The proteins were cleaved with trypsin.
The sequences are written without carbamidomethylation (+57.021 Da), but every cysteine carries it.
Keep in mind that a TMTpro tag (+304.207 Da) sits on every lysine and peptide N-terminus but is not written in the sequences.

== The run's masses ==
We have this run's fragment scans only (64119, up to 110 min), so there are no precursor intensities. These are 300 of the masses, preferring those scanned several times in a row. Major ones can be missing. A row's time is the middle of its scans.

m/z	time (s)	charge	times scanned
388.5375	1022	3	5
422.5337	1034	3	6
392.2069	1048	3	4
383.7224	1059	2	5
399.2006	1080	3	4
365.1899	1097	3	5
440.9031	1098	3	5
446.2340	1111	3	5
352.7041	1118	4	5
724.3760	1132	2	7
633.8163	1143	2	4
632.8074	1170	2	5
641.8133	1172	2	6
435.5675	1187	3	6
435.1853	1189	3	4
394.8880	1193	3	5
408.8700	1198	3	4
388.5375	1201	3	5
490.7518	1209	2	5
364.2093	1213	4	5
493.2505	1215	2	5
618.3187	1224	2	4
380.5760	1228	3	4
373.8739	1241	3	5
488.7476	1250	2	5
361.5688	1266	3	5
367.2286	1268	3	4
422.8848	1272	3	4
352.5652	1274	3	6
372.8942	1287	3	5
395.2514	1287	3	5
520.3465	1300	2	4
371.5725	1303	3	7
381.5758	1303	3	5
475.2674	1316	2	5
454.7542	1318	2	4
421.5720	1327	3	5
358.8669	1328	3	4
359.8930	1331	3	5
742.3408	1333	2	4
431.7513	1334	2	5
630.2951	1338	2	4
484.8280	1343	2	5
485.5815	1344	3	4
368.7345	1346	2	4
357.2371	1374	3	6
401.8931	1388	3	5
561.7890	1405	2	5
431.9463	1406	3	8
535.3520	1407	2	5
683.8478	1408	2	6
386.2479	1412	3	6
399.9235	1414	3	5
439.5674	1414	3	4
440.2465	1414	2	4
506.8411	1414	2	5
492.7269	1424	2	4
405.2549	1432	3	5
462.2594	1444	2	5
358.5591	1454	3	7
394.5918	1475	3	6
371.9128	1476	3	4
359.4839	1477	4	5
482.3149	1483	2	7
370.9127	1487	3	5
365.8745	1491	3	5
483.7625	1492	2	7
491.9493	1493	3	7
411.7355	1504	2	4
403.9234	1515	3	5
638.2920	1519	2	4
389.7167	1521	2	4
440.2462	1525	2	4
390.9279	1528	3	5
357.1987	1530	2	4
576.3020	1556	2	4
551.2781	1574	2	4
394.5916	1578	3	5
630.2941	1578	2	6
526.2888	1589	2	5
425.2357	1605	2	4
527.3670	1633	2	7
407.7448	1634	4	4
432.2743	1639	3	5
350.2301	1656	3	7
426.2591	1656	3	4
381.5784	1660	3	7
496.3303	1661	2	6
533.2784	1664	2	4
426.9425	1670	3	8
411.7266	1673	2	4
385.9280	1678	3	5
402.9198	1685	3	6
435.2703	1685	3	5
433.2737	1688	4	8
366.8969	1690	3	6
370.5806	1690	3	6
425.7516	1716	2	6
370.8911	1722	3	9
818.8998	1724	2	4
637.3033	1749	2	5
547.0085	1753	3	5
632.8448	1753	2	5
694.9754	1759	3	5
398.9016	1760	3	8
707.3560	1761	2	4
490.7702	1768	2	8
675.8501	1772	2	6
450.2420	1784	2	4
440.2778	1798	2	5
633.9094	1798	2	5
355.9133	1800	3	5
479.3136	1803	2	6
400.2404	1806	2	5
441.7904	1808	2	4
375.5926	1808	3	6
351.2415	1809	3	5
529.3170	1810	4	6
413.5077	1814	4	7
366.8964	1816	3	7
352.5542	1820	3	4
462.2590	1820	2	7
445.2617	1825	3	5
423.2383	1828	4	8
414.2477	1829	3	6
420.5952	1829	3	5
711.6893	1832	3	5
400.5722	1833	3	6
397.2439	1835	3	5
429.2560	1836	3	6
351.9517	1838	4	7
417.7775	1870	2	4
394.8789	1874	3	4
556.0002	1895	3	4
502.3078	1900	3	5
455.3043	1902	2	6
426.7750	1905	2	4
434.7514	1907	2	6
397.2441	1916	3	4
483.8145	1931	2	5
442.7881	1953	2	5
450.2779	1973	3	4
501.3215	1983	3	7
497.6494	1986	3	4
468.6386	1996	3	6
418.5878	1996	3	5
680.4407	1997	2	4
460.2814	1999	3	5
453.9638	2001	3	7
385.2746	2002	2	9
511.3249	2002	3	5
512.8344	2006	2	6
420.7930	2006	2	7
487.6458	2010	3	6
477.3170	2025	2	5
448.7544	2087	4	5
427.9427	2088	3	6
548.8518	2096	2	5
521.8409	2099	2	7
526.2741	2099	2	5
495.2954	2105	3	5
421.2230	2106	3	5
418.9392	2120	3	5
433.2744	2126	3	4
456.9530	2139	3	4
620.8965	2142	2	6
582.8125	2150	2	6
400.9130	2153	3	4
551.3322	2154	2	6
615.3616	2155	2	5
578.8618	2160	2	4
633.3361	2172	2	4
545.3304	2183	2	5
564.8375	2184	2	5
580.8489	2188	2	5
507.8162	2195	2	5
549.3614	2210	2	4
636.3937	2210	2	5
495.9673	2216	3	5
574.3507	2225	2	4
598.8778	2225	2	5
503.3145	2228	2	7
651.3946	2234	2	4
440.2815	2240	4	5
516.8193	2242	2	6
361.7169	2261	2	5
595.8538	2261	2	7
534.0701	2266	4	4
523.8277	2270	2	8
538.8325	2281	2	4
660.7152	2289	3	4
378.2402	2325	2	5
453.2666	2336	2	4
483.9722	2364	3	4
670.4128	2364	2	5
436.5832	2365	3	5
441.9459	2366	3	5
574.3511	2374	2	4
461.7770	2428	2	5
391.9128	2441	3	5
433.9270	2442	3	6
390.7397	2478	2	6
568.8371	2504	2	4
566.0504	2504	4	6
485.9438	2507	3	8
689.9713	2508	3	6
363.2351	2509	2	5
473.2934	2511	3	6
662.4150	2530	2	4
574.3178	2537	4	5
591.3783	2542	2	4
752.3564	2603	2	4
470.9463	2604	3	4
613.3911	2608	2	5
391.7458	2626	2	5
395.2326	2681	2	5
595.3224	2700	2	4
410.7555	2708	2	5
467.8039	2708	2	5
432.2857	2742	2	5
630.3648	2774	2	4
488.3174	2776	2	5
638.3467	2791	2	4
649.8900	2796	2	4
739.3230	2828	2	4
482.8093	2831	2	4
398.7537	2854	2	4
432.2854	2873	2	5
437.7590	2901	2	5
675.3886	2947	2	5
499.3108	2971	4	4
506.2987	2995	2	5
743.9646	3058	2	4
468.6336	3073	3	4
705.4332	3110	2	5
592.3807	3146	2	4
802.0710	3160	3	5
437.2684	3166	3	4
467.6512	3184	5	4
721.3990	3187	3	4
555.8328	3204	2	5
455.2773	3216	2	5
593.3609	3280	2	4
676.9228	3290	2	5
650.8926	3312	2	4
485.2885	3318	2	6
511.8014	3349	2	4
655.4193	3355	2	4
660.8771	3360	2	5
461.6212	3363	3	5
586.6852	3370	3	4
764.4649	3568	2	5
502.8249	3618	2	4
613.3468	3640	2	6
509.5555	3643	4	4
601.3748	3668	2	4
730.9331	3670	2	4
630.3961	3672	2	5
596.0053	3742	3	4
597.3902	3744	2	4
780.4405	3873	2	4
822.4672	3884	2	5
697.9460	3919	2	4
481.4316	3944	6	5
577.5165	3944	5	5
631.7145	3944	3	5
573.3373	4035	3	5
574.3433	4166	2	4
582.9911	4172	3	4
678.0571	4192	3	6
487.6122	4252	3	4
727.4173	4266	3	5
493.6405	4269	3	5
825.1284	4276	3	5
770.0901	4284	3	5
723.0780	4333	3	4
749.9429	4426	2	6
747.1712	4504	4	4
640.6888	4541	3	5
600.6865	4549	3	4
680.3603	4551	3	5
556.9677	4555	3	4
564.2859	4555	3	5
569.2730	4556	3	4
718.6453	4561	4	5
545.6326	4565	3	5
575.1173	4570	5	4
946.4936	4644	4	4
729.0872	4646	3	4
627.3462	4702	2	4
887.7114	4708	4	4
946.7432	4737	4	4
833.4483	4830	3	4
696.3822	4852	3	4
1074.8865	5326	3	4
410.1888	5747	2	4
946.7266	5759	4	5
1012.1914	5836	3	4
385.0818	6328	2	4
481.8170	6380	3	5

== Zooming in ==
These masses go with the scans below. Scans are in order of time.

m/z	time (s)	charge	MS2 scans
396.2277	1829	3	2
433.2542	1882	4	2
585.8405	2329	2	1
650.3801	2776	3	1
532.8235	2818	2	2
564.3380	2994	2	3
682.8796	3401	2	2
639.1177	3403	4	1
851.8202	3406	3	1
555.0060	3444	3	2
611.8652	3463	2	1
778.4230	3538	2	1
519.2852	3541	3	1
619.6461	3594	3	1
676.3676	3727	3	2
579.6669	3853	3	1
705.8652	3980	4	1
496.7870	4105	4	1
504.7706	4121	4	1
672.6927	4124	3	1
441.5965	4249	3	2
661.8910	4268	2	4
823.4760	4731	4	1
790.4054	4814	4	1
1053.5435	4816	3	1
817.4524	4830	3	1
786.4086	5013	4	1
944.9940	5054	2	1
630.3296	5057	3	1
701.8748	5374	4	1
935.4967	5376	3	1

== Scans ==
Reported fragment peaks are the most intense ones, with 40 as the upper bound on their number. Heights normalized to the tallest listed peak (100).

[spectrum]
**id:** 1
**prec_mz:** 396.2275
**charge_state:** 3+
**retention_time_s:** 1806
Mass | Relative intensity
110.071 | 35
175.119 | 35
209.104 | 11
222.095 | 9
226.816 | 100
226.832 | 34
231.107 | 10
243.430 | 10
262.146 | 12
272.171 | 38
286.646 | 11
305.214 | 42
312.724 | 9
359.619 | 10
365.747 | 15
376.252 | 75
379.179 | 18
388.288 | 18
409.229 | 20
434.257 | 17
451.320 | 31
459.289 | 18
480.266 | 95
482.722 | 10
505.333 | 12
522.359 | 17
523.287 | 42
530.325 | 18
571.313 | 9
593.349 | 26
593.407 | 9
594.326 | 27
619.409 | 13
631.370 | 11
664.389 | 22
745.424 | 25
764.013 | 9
ID: AM[Oxidation]AIAHPR (prob. 50%) or AM[Oxidation]ALAHPR (prob. 50%)
Explained peaks for the first candidate:
480.266,y4
376.252,b1
523.287,b2
305.214,whole tag
272.171,y2
175.119,y1
110.071,immonium H
594.326,b3
593.349,y5
664.389,y6
409.229,y3
530.325,b3-64
459.289,b2-64
209.104,int(AH)

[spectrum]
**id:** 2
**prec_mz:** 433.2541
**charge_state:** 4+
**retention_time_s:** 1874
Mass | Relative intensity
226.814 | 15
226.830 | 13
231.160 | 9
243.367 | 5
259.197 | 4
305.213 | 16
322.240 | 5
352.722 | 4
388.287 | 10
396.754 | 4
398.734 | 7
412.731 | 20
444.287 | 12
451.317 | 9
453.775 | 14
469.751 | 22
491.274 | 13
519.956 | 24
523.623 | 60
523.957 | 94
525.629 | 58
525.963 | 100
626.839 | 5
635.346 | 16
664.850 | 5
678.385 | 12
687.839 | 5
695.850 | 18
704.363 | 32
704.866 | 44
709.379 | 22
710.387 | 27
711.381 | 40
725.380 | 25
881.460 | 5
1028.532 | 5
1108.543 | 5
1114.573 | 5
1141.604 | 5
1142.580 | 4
ID: RSFENANKR (prob. 90%)
Explained peaks:
469.751,b5^2
412.731,b4^2
635.346,y8^2
305.213,whole tag
453.775,y5^2
678.385,b3-17
231.160,b1^2
626.839,y8-17^2
352.722,y3-17^2
396.754,y4^2

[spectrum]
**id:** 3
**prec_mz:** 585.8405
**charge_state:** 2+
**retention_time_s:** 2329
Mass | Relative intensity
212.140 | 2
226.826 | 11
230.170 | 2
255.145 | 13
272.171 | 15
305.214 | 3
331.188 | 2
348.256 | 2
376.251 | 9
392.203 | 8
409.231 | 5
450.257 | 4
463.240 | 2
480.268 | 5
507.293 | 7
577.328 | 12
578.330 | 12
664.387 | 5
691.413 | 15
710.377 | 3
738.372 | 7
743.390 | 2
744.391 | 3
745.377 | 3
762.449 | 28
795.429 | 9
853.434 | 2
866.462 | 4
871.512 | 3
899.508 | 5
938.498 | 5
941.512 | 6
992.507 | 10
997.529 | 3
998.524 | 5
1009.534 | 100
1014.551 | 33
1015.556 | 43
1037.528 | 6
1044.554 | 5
ID: AMAIAHPR (prob. 50%) or AMALAHPR (prob. 50%)
Explained peaks for the first candidate:
762.449,b5
272.171,y2
691.413,b4
255.145,y2-17
578.330,b3
577.328,parent-17^2
795.429,y7
376.251,b1
392.203,y3-17
507.293,b2
664.387,y6
480.268,y4
899.508,b6
409.231,y3
450.257,b6^2
871.512,a6
305.214,whole tag
463.240,y4-17
348.256,a1

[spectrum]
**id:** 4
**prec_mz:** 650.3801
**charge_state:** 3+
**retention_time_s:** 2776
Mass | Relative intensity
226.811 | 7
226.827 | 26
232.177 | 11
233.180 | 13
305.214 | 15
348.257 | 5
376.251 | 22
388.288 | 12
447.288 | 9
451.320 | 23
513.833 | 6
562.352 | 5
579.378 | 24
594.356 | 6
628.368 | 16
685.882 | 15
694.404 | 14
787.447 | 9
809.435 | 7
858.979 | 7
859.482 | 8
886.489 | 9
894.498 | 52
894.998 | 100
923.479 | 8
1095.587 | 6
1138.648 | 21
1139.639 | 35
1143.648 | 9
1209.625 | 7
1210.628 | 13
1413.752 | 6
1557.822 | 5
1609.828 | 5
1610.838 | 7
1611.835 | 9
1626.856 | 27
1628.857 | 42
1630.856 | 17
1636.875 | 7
ID: AAFKNDDQK (prob. 99%)
Explained peaks:
579.378,y2
451.320,y1
376.251,b1
628.368,b6^2
305.214,whole tag
685.882,b7^2
694.404,y3
447.288,b2
787.447,y8^2
923.479,y5
809.435,y4
594.356,b3
513.833,b4^2
348.257,a1
562.352,y2-17

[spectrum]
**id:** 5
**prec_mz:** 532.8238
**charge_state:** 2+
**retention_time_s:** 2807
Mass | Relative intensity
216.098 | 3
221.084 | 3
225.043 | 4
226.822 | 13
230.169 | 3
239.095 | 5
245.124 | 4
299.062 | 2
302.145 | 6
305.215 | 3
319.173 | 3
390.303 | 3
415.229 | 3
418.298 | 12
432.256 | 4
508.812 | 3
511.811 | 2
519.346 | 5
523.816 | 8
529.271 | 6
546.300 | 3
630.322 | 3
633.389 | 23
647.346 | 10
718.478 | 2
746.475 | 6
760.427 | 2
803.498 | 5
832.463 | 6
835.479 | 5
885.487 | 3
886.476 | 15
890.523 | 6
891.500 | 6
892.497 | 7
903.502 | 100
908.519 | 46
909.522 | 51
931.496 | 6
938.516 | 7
ID: ITNLGSR (prob. 99%)
Explained peaks:
633.389,b3
418.298,b1
647.346,y6
523.816,parent-18^2
302.145,y3-17
746.475,b4
890.523,b6
529.271,y5-17
803.498,b5
519.346,b2
245.124,y2-17
432.256,y4
546.300,y5
305.215,whole tag
390.303,a1
319.173,y3
630.322,y6-17
415.229,y4-17
718.478,a4

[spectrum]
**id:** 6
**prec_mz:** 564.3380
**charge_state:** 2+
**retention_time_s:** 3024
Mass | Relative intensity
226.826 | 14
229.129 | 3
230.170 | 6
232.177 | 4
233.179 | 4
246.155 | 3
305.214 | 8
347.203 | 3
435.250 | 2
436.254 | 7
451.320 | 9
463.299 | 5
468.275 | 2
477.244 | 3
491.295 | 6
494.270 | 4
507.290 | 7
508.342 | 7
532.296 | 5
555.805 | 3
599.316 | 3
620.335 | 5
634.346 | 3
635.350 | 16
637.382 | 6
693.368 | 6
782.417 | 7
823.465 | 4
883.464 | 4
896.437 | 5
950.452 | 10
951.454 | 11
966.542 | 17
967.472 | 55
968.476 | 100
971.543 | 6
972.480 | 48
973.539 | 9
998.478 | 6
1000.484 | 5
ID: unassigned
A peptide near this m/z would explain some peaks: MAQFTAR (2+, m/z 564.81): y2 246.155, y3 347.203, y4 494.270, b2 507.290, b3 635.350, y6 693.368, b4 782.417, b5 883.464

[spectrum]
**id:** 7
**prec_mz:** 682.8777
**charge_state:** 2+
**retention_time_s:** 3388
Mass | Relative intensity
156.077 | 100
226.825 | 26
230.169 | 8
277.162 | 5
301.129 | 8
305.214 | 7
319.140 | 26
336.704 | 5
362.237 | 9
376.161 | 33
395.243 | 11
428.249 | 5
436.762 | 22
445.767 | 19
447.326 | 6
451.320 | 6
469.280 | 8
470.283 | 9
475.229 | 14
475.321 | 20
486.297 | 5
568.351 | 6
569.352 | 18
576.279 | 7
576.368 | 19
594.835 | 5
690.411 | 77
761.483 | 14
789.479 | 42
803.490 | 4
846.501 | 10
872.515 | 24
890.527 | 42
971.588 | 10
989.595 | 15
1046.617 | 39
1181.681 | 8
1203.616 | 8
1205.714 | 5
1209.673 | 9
ID: GLTNVTVGYH (prob. 99%)
Explained peaks:
156.077,y1
690.411,b4
890.527,b6
789.479,b5
1046.617,b8
376.161,y3
319.140,y2
872.515,b6-18
475.321,b2
576.368,b3
989.595,b7
761.483,a5
475.229,y4
971.588,b7-18
362.237,b1
1209.673,b9
1181.681,a9
301.129,y2-18
576.279,y5
305.214,whole tag
447.326,a2
428.249,int(LTNV)

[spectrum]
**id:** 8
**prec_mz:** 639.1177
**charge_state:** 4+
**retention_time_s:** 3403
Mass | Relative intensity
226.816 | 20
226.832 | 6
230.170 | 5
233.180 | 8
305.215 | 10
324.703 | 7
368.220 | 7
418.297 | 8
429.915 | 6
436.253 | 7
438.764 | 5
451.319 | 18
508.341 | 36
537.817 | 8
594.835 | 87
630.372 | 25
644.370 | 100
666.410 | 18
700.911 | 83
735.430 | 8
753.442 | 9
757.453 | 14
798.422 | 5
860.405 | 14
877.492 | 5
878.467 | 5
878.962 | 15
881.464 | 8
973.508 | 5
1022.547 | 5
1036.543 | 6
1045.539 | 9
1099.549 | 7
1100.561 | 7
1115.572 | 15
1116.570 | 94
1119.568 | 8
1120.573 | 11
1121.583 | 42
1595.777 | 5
ID: RVSQTPTNVLITGESGTGK (prob. 99%)
Explained peaks:
644.370,b9^2
594.835,b8^2
700.911,b10^2
508.341,y2
666.410,y4
451.319,y1
757.453,b11^2
305.215,whole tag
753.442,y5
537.817,b7^2
735.430,y5-18
324.703,y4-18^2
368.220,y5-18^2
1022.547,y8-18
438.764,b5^2

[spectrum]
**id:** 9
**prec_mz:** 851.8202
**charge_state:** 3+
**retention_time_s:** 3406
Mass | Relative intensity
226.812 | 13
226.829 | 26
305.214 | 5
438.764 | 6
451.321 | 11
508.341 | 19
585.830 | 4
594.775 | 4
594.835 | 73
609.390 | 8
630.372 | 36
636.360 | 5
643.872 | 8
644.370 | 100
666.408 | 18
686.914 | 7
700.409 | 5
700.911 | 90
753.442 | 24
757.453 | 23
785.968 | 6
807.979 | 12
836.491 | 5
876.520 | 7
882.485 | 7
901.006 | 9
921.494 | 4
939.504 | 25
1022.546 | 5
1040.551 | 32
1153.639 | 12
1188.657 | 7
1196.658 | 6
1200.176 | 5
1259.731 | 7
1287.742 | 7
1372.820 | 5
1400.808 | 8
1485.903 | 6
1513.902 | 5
Same neutral mass as scan 8, at another charge and at about the same time. Shared peaks include that scan's b8^2, b9^2, b10^2, b11^2, y1, y2, y4 and y5.
ID: RVSQTPTNVLITGESGTGK (prob. 99%)
Explained peaks:
644.370,b9^2
700.911,b10^2
594.835,b8^2
1040.551,y8
939.504,y7
753.442,y5
757.453,b11^2
508.341,y2
666.408,y4
807.979,b12^2
1153.639,y9
451.321,y1
901.006,b14^2
1400.808,b10
609.390,y3
882.485,y6
1287.742,b9
876.520,b5
1188.657,b8
1259.731,a9
438.764,b5^2
1485.903,a11
836.491,b13^2
1372.820,a10
305.214,whole tag
1022.546,y8-18
1513.902,b11
921.494,y7-18
585.830,b8-18^2

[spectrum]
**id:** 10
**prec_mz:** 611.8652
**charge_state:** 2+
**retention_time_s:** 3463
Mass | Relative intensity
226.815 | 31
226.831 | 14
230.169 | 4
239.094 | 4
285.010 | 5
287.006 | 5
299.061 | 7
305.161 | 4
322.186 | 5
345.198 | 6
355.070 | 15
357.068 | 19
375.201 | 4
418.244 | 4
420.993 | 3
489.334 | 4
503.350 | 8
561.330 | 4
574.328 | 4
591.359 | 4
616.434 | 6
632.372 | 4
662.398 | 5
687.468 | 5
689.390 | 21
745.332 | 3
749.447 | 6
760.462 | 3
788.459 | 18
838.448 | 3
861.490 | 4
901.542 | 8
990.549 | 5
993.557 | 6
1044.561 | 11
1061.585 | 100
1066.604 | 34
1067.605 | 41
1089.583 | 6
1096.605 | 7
ID: GAQAGVLFR (prob. 99%)
Explained peaks:
689.390,b5
788.459,b6
901.542,b7
662.398,y6
322.186,y2
632.372,b4
591.359,y5
861.490,y8
305.161,y2-17
574.328,y5-17
418.244,y3-17
561.330,b3
760.462,a6

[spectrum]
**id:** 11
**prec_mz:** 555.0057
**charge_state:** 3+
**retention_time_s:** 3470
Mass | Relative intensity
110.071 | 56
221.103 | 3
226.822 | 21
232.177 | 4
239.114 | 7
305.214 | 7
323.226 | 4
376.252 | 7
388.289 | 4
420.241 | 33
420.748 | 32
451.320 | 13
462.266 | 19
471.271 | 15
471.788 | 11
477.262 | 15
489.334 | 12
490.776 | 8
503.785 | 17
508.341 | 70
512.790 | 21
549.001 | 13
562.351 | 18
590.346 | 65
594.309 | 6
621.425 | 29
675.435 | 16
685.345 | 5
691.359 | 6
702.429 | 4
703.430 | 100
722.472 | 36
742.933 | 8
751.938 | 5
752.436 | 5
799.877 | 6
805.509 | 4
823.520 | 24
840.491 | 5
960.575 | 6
ID: N[Deamidated]GIIHTTIGK (prob. 99%)
Explained peaks:
703.430,b4
508.341,y2
590.346,b3
110.071,immonium H
722.472,y4
420.241,b1
420.748,b5^2
621.425,y3
823.520,y5
512.790,b7-18^2
462.266,b6-18^2
562.351,a3
675.435,a4
477.262,b2
471.271,b6^2
451.320,y1
549.001,parent-18^3
471.788,y6-18^2
239.114,int(HT)
305.214,whole tag
960.575,y6
840.491,b5
805.509,y5-18
221.103,int(HT-18)

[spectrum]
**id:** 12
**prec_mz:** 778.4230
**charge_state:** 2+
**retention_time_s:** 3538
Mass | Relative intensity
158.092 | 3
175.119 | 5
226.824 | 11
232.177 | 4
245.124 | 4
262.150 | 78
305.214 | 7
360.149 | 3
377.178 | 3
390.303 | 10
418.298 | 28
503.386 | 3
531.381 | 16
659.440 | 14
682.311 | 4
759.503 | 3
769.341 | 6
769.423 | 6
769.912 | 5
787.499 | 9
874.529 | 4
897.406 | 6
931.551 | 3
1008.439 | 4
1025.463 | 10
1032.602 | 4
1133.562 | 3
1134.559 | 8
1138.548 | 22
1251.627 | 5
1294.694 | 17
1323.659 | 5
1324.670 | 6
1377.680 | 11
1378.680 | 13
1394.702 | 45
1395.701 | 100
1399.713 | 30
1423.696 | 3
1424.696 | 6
ID: LLQQSGTFDSR (prob. 99%)
Explained peaks:
262.150,y2
418.298,b1
1138.548,y10
1294.694,b9
531.381,b2
659.440,b3
390.303,a1
1025.463,y9
787.499,b4
305.214,whole tag
769.341,y7
897.406,y8
769.423,parent-18^2
175.119,y1
769.912,parent-17^2
874.529,b5
682.311,y6
1032.602,b7
245.124,y2-17
1008.439,y9-17
377.178,y3
360.149,y3-17
931.551,b6
503.386,a2
759.503,a4
158.092,y1-17

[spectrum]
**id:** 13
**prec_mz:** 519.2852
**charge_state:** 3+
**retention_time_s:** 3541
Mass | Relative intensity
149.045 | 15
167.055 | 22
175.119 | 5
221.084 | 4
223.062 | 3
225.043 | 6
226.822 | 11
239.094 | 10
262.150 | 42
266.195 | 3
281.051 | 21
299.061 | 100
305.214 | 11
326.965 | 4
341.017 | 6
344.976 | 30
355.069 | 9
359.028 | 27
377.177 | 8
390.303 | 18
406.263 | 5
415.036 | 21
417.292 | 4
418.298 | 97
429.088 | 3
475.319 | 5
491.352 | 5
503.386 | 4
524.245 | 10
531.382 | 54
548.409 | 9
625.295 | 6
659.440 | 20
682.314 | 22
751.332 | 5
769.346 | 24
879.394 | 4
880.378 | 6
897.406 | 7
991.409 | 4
Same neutral mass as scan 12, at another charge and at about the same time. Shared peaks include that scan's b2, b3, y1, y2, y3, y6, y7 and y8.
ID: LLQQSGTFDSR (prob. 99%)
Explained peaks:
418.298,b1
531.382,b2
262.150,y2
769.346,y7
682.314,y6
659.440,b3
390.303,a1
305.214,whole tag
524.245,y4
377.177,y3
897.406,y8
880.378,y8-17
625.295,y5
175.119,y1
751.332,y7-18
503.386,a2
879.394,y8-18

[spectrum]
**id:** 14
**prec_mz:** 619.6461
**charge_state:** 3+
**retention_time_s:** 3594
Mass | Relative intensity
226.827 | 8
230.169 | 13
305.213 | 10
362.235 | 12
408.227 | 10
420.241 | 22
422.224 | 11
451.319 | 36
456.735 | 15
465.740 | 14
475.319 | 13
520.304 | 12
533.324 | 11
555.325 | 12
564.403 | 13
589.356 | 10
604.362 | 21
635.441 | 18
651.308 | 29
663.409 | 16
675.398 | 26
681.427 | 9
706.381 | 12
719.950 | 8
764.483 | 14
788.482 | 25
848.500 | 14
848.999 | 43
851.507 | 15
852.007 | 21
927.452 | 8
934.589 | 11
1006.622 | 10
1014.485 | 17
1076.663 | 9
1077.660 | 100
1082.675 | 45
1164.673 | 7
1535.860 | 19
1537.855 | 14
ID: QSWHSYIPYTDR (prob. 90%)
Explained peaks:
651.308,y5
1014.485,y8
456.735,b5-18^2
465.740,b5^2
706.381,b3
520.304,b2
422.224,b4^2
305.213,whole tag
927.452,y7

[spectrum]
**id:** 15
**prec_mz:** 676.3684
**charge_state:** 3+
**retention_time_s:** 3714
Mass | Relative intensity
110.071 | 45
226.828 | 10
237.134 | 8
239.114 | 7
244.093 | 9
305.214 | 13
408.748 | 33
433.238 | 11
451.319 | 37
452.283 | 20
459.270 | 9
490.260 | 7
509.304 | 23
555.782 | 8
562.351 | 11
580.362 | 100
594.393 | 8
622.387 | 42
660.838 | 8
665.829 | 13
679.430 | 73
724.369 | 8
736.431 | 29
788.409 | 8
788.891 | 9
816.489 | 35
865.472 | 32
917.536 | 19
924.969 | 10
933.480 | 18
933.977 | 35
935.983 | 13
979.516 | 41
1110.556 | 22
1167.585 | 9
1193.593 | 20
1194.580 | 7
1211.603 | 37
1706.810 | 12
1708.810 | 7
ID: FGINENMTHVEK (prob. 99%)
Explained peaks:
580.362,y2
679.430,y3
110.071,immonium H
622.387,b3
979.516,b6
451.319,y1
1211.603,b8
816.489,y4
408.748,y4^2
865.472,b5
736.431,b4
509.304,b2
1110.556,b7
1193.593,b8-18
452.283,b1
917.536,y5
305.214,whole tag
665.829,b9-18^2
562.351,y2-18
788.891,b11^2
244.093,int(NE)
459.270,y5^2
594.393,a3
788.409,y11^2
237.134,int(HV)
724.369,b10^2
239.114,int(TH)
1194.580,b8-17

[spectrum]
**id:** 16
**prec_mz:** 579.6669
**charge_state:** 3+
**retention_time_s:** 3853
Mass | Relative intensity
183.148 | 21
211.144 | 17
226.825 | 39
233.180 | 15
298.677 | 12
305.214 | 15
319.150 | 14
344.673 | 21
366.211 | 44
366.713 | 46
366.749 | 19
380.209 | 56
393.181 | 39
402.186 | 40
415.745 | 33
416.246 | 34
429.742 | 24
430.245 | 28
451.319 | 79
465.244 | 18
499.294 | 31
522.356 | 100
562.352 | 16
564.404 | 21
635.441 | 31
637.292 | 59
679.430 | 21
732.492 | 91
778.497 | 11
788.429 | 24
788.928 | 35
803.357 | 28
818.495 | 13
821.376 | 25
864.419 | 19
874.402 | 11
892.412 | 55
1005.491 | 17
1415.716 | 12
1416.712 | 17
ID: CDGPSALPLAK (prob. 99%)
Explained peaks:
522.356,y2
732.492,y4
451.319,y1
637.292,b3
892.412,b6
635.441,y3
821.376,b5
183.148,int(LP-28)
864.419,a6
366.749,y4^2
465.244,b1
1005.491,b7
211.144,int(LP)
305.214,whole tag
874.402,b6-18

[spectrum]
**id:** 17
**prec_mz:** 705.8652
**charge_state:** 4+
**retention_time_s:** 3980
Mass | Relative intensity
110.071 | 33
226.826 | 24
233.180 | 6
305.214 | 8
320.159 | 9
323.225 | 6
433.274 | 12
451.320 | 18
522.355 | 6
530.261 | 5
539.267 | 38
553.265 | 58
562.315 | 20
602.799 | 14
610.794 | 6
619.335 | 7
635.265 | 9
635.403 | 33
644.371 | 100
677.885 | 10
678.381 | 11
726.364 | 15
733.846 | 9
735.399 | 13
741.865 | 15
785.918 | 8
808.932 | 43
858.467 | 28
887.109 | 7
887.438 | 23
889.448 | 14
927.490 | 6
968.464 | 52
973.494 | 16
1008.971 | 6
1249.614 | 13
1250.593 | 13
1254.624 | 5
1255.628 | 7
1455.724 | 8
ID: QEFSGDHVFDYKDPASLTR (prob. 90%)
Explained peaks:
644.371,y6
553.265,b7^2
968.464,b6
808.932,y11^2
110.071,immonium H
858.467,y12^2
562.315,b2
726.364,b13^3
602.799,b8^2
735.399,y10^2
433.274,b1
678.381,y9^2 13C
677.885,y9^2
733.846,b10^2
305.214,whole tag

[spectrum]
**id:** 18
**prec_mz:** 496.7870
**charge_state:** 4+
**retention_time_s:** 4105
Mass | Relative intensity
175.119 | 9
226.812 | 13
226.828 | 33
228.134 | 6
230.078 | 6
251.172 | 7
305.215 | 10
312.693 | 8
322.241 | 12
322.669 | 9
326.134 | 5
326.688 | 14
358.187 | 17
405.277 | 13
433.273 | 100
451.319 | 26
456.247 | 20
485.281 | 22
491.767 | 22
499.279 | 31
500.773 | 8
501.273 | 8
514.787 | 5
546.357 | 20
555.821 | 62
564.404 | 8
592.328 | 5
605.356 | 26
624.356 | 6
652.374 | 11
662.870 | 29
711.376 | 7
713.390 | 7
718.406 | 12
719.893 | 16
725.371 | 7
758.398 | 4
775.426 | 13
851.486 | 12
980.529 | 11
ID: QINDVIENIRPNVR (prob. 99%)
Explained peaks:
433.273,b1
555.821,y9^2
499.279,y8^2
662.870,y11^2
605.356,y10^2
485.281,y4
456.247,int(VIEN)
546.357,b2
719.893,y12^2
775.426,b4
405.277,a1
851.486,y7-17
980.529,y8-17
305.215,whole tag
175.119,y1
711.376,y12-17^2
230.078,int(ND)
228.134,int(IN)
624.356,y5-17
758.398,b4-17

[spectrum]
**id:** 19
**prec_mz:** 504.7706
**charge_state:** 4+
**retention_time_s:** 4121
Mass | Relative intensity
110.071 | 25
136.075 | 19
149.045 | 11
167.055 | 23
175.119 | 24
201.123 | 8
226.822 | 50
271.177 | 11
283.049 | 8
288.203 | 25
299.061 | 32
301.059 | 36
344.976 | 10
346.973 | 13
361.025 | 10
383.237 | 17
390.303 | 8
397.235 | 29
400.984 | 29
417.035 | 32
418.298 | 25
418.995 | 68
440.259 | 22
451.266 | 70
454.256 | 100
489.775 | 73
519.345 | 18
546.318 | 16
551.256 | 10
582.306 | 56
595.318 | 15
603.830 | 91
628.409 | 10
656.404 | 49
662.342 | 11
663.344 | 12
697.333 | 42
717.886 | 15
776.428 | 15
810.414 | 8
ID: ITHHNALDLDMYLR (prob. 99%)
Explained peaks:
454.256,b5^2
603.830,b8^2
489.775,b6^2
451.266,y3
582.306,y4
656.404,b3
697.333,y5
397.235,b4^2
110.071,immonium H
418.298,b1
288.203,y2
175.119,y1
136.075,immonium Y
519.345,b2
546.318,b7^2
595.318,b8-17^2
717.886,b10^2
271.177,y2-17
628.409,a3
390.303,a1
810.414,y6

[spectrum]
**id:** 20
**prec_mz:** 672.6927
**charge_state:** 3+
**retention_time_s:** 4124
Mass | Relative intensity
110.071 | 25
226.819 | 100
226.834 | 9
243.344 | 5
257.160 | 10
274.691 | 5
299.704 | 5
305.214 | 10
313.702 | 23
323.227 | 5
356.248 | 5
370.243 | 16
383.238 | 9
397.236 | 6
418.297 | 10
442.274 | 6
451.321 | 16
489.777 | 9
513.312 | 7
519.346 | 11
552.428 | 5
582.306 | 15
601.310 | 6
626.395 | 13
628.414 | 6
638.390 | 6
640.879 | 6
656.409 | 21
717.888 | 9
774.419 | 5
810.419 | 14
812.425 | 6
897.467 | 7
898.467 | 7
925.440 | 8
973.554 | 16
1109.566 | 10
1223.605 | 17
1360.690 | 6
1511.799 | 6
The same neutral mass as scan 19, in a different charge state and at about the same time. The peaks in common include that scan's b1, b2, b3, b4^2, b6^2, b10^2, y4 and y6.
ID: ITHHNALDLDMYLR (prob. 99%)
Explained peaks:
110.071,immonium H
656.409,b3
1223.605,y10
582.306,y4
810.419,y6
519.346,b2
1109.566,y9
305.214,whole tag
418.297,b1
717.888,b10^2
489.777,b6^2
925.440,y7
397.236,b4^2
1360.690,y11
638.390,b3-18
628.414,a3

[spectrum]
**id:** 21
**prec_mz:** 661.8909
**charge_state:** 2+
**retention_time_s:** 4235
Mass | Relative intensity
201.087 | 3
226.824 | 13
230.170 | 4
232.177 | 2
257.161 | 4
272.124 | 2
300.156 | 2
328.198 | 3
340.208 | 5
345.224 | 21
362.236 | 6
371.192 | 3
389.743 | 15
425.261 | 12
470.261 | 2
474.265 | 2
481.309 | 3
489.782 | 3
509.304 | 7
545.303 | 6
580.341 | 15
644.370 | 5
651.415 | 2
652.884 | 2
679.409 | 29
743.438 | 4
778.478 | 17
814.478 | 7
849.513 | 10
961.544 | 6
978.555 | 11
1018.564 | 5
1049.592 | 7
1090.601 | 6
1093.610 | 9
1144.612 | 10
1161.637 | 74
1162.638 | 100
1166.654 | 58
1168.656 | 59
ID: GFAVVAEAVR (prob. 99%)
Explained peaks:
679.409,b4
345.224,y3
778.478,b5
580.341,b3
978.555,b7
849.513,b6
509.304,b2
1049.592,b8
814.478,y8
961.544,y9
362.236,b1
545.303,y5
644.370,y6
257.161,y2-17
743.438,y7
328.198,y3-17
371.192,int(VAEA)
481.309,a2
652.884,parent-18^2
300.156,int(VAE)
474.265,y4
272.124,int(AEA)
651.415,a4

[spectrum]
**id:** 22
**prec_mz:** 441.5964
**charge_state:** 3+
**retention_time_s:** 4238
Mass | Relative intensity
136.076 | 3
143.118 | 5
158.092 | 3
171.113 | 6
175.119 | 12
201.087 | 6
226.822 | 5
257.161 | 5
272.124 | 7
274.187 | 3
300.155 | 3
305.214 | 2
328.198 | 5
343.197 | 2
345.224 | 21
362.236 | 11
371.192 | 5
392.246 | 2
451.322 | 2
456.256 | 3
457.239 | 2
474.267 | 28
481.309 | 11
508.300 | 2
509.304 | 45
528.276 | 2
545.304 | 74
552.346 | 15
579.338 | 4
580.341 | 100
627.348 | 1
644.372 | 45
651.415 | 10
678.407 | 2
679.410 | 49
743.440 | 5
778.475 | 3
Same neutral mass as scan 21, at another charge and at about the same time. Shared peaks include scan 21's b3, b4, b5, y3, y4, y5, y6 and y7.
ID: GFAVVAEAVR (prob. 99%)
Explained peaks:
580.341,b3
545.304,y5
679.410,b4
509.304,b2
644.372,y6
474.267,y4
345.224,y3
552.346,a3
175.119,y1
362.236,b1
481.309,a2
651.415,a4
272.124,int(AEA)
201.087,int(AE)
171.113,int(AV)
143.118,int(AV-28)
257.161,y2-17
371.192,int(VAEA)
743.440,y7
328.198,y3-17
456.256,y4-18
300.155,int(VAE)
778.475,b5
158.092,y1-17
274.187,y2
528.276,y5-17
457.239,y4-17
305.214,whole tag
627.348,y6-17

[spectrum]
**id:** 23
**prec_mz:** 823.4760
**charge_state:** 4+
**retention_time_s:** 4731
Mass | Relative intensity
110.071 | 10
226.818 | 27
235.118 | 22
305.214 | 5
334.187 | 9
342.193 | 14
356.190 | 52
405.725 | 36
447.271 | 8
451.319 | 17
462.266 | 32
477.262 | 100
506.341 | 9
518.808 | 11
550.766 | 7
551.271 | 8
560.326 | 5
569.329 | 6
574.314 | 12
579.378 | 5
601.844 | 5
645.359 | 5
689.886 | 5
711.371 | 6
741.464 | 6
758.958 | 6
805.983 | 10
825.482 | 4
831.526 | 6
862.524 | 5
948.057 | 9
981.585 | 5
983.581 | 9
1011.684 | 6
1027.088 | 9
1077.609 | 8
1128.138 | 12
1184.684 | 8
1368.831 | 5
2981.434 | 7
ID: GDPHVLLTTSAGNIELELDKQK (prob. 99%)
Explained peaks:
477.262,b2
356.190,b4^2
405.725,b5^2
462.266,b6^2
235.118,int(PH)
451.319,y1
574.314,b3
1128.138,y15^2
518.808,b7^2
805.983,y8^2
110.071,immonium H
1027.088,y13^2
334.187,int(PHV)
506.341,y3^2
948.057,y11^2
983.581,y12^2
447.271,int(PHVL)
1077.609,y14^2
1184.684,y16^2
711.371,b4
1011.684,y3
569.329,b8^2
741.464,y7^2
689.886,b11-18^2
579.378,y2
560.326,b8-18^2
305.214,whole tag
862.524,y9^2
1368.831,y6

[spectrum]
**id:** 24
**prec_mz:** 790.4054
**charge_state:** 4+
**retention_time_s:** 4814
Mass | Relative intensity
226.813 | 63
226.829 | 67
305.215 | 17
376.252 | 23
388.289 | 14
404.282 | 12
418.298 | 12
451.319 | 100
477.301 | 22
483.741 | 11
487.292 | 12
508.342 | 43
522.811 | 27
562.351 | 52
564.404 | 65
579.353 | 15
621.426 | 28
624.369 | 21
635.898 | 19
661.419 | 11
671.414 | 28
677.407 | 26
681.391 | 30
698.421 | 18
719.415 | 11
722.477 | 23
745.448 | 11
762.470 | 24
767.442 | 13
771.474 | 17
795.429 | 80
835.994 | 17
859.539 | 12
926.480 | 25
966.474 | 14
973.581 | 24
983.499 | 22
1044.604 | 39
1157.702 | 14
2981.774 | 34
ID: ATFGNMGM[Oxidation]NDEETVALIAGGHTLGK (prob. 99%)
Explained peaks:
451.319,y1
795.429,b5
508.342,y2
1044.604,y8
681.391,b4
671.414,y11^2
621.426,y3
522.811,y8^2
926.480,b6
973.581,y7
762.470,y13-18^2
722.477,y4
376.252,b1
477.301,b2
983.499,b7
624.369,b3
635.898,y10^2
771.474,y13^2
305.215,whole tag
835.994,y14^2
579.353,y9^2
1157.702,y9
966.474,b7-17
767.442,a5
487.292,y7^2
859.539,y5

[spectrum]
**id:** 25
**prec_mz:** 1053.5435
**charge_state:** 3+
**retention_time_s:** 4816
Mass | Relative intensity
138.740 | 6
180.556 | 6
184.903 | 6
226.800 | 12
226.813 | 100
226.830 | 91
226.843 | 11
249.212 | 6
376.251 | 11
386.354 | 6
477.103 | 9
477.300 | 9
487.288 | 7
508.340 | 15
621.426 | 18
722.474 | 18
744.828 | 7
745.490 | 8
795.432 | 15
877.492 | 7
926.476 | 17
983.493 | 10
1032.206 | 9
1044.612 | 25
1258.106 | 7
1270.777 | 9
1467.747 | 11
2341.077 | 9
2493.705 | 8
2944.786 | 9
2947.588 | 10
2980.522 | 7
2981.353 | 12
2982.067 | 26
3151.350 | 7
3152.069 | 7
The same neutral mass as scan 24, at another charge and at about the same time. Shared peaks include scan 24's b5, b6, b7, y2, y3, y4, y7^2 and y8.
ID: ATFGNMGM[Oxidation]NDEETVALIAGGHTLGK (prob. 90%)
Explained peaks:
1044.612,y8
621.426,y3
722.474,y4
926.476,b6
795.432,b5
508.340,y2
376.251,b1
983.493,b7
477.300,b2
1032.206,parent-64^3
1270.777,y10
487.288,y7^2

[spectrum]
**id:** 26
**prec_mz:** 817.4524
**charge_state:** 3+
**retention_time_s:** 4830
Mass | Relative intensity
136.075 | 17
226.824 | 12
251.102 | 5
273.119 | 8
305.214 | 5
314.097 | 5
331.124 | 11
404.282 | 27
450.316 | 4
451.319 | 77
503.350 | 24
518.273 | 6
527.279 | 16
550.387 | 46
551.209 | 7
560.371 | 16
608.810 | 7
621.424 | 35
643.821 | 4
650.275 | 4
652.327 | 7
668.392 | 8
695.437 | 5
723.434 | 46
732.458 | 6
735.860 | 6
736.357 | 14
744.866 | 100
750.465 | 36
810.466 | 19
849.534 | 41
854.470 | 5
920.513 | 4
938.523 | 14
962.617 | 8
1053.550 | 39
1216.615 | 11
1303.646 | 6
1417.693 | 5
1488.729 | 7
ID: VVGYSQDYSNAIVEAVK (prob. 99%)
Explained peaks:
451.319,y1
723.434,b4
550.387,y2
849.534,y5
1053.550,b7
750.465,y4
621.424,y3
404.282,b1
503.350,b2
810.466,b5
136.075,immonium Y
560.371,b3
938.523,b6
331.124,int(SQD)
1216.615,b8
962.617,y6
273.119,int(SNA)
1488.729,b11
732.458,y4-18
1303.646,b9
305.214,whole tag
695.437,a4
1417.693,b10
251.102,int(YS)
920.513,b6-18

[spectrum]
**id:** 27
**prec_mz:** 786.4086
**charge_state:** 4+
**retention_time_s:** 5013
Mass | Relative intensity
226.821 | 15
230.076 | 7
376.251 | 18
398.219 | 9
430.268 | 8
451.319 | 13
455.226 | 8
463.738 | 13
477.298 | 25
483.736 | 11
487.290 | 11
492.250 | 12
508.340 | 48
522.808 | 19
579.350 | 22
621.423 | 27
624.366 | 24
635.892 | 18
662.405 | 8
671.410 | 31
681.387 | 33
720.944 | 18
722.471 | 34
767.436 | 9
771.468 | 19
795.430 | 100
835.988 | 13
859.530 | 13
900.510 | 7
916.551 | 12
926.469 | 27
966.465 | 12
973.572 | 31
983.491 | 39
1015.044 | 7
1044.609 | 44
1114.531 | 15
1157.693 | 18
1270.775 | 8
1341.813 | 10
Relative to scan 24, this peptide measures about 15.99 Da lighter. Recurring here: scan 24's y8, y8^2, y9, y9^2, y10^2, y11^2, y13^2 and y14^2.
ID: ATFGNMGMNDEETVALIAGGHTLGK (prob. 99%)
Explained peaks:
795.430,b5
508.340,y2
1044.609,y8
983.491,b7
722.471,y4
681.387,b4
671.410,y11^2
973.572,y7
926.469,b6
621.423,y3
477.298,b2
624.366,b3
579.350,y9^2
771.468,y13^2
522.808,y8^2
376.251,b1
1157.693,y9
720.944,y12^2
635.892,y10^2
1114.531,b8
835.988,y14^2
859.530,y5
451.319,y1
966.465,b7-17
916.551,y6
487.290,y7^2
1341.813,y11
767.436,a5
662.405,y11-18^2
1270.775,y10
430.268,y5^2
230.076,int(ND)
900.510,y15^2
1015.044,y17^2

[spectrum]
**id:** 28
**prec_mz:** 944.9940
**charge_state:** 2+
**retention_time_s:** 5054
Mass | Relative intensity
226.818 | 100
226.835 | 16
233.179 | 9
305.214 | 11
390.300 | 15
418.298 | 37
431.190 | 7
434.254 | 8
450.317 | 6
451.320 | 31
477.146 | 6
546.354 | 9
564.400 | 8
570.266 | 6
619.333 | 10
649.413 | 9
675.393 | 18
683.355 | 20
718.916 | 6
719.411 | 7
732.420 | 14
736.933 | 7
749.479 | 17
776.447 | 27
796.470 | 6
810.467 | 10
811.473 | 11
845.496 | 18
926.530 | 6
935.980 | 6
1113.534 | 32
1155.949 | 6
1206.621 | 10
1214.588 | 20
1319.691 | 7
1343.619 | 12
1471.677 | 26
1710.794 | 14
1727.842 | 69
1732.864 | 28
ID: LQETPFGQ[Deamidated]LTYMR (prob. 95%)
Explained peaks:
418.298,b1
1113.534,y9
776.447,b4
1471.677,y12
683.355,y5
1214.588,y10
675.393,b3
390.300,a1
1343.619,y11
305.214,whole tag
1206.621,b8
546.354,b2
431.190,int(PFGQ[Deamidated])
1319.691,b9
570.266,y4
935.980,parent-18^2

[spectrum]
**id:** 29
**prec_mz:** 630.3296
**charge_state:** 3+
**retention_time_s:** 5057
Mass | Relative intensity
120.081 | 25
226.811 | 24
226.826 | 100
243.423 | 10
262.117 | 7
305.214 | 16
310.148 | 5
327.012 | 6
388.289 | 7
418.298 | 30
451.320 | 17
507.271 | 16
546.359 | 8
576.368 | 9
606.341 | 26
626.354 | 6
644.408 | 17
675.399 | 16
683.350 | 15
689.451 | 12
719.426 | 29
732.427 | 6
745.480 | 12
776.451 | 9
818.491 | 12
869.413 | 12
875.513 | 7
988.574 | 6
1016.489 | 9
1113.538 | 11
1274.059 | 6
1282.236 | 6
The same neutral mass as scan 28, at another charge and at about the same time. The peaks in common include that scan's b1, b2, b3, b4, y5 and y9.
ID: LQETPFGQ[Deamidated]LTYMR (prob. 95%)
Explained peaks:
418.298,b1
120.081,immonium F
305.214,whole tag
675.399,b3
683.350,y5
869.413,y7
1113.538,y9
1016.489,y8
776.451,b4
546.359,b2

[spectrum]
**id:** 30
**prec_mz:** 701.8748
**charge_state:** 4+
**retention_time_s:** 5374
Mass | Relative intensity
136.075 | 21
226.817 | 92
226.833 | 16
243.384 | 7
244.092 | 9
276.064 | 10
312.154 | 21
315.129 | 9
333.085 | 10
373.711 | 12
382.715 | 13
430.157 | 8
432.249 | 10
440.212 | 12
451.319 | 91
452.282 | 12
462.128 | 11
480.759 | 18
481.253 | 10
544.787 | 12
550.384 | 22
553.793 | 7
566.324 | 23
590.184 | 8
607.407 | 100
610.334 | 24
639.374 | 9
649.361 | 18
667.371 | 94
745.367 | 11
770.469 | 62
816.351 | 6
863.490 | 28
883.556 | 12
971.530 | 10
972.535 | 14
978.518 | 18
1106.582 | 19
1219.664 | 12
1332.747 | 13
ID: FNTPVDQLLCDGEQIYGVK (prob. 99%)
Explained peaks:
607.407,y3
667.371,b3
451.319,y1
770.469,y4
863.490,b5
566.324,b2
550.384,y2
312.154,int(PVD)
136.075,immonium Y
1106.582,b7
978.518,b6
649.361,b3-18
1332.747,b9
883.556,y5
440.212,int(PVDQ)
452.282,b1
1219.664,b8
462.128,int(CDGE)
333.085,int(CDG)
276.064,int(CD)
244.092,int(DQ)
639.374,a3
315.129,int(GEQ)
430.157,int(DGEQ)

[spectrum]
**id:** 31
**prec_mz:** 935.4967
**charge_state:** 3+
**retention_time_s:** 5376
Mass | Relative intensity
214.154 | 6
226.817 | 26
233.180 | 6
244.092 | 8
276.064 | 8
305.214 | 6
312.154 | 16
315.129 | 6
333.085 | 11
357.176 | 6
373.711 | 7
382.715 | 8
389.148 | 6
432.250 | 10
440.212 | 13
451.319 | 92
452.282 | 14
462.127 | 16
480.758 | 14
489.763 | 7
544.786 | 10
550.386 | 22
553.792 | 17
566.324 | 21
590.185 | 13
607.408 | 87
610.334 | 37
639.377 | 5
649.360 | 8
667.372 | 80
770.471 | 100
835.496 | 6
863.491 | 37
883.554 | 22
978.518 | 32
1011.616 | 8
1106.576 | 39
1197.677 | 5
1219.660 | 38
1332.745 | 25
Same neutral mass as scan 30, at another charge and at about the same time. Shared peaks include scan 30's b7, b8, b9, y1, y2, y3, y4 and y5.
ID: FNTPVDQLLCDGEQIYGVK (prob. 99%)
Explained peaks:
770.471,y4
451.319,y1
607.408,y3
667.372,b3
1106.576,b7
1219.660,b8
863.491,b5
978.518,b6
1332.745,b9
550.386,y2
883.554,y5
566.324,b2
462.127,int(CDGE)
312.154,int(PVD)
452.282,b1
440.212,int(PVDQ)
333.085,int(CDG)
649.360,b3-18
244.092,int(DQ)
276.064,int(CD)
1011.616,y6
305.214,whole tag
315.129,int(GEQ)
389.148,int(LCD)
357.176,int(DQL)
835.496,a5
1197.677,y8
639.377,a3

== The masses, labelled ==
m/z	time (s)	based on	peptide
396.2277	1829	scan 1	AM[Oxidation]AIAHPR (I or L uncertain)
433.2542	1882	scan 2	RSFENANKR
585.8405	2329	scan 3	AMAIAHPR (I or L uncertain)
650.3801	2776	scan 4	AAFKNDDQK
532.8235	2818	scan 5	ITNLGSR
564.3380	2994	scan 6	unknown
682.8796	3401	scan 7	GLTNVTVGYH
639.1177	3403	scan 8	RVSQTPTNVLITGESGTGK
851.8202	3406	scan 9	RVSQTPTNVLITGESGTGK
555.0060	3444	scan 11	N[Deamidated]GIIHTTIGK
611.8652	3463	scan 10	GAQAGVLFR
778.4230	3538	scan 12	LLQQSGTFDSR
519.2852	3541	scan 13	LLQQSGTFDSR
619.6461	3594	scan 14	QSWHSYIPYTDR
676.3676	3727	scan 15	FGINENMTHVEK
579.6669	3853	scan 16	CDGPSALPLAK
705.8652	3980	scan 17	QEFSGDHVFDYKDPASLTR
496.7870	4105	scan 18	QINDVIENIRPNVR
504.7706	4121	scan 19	ITHHNALDLDMYLR
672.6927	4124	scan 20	ITHHNALDLDMYLR
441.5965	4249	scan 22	GFAVVAEAVR
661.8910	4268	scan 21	GFAVVAEAVR
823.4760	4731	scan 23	GDPHVLLTTSAGNIELELDKQK
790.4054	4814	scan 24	ATFGNMGM[Oxidation]NDEETVALIAGGHTLGK
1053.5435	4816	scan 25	ATFGNMGM[Oxidation]NDEETVALIAGGHTLGK
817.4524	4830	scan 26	VVGYSQDYSNAIVEAVK
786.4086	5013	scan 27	ATFGNMGMNDEETVALIAGGHTLGK
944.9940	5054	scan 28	LQETPFGQ[Deamidated]LTYMR
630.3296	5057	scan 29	LQETPFGQ[Deamidated]LTYMR
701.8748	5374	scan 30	FNTPVDQLLCDGEQIYGVK
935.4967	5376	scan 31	FNTPVDQLLCDGEQIYGVK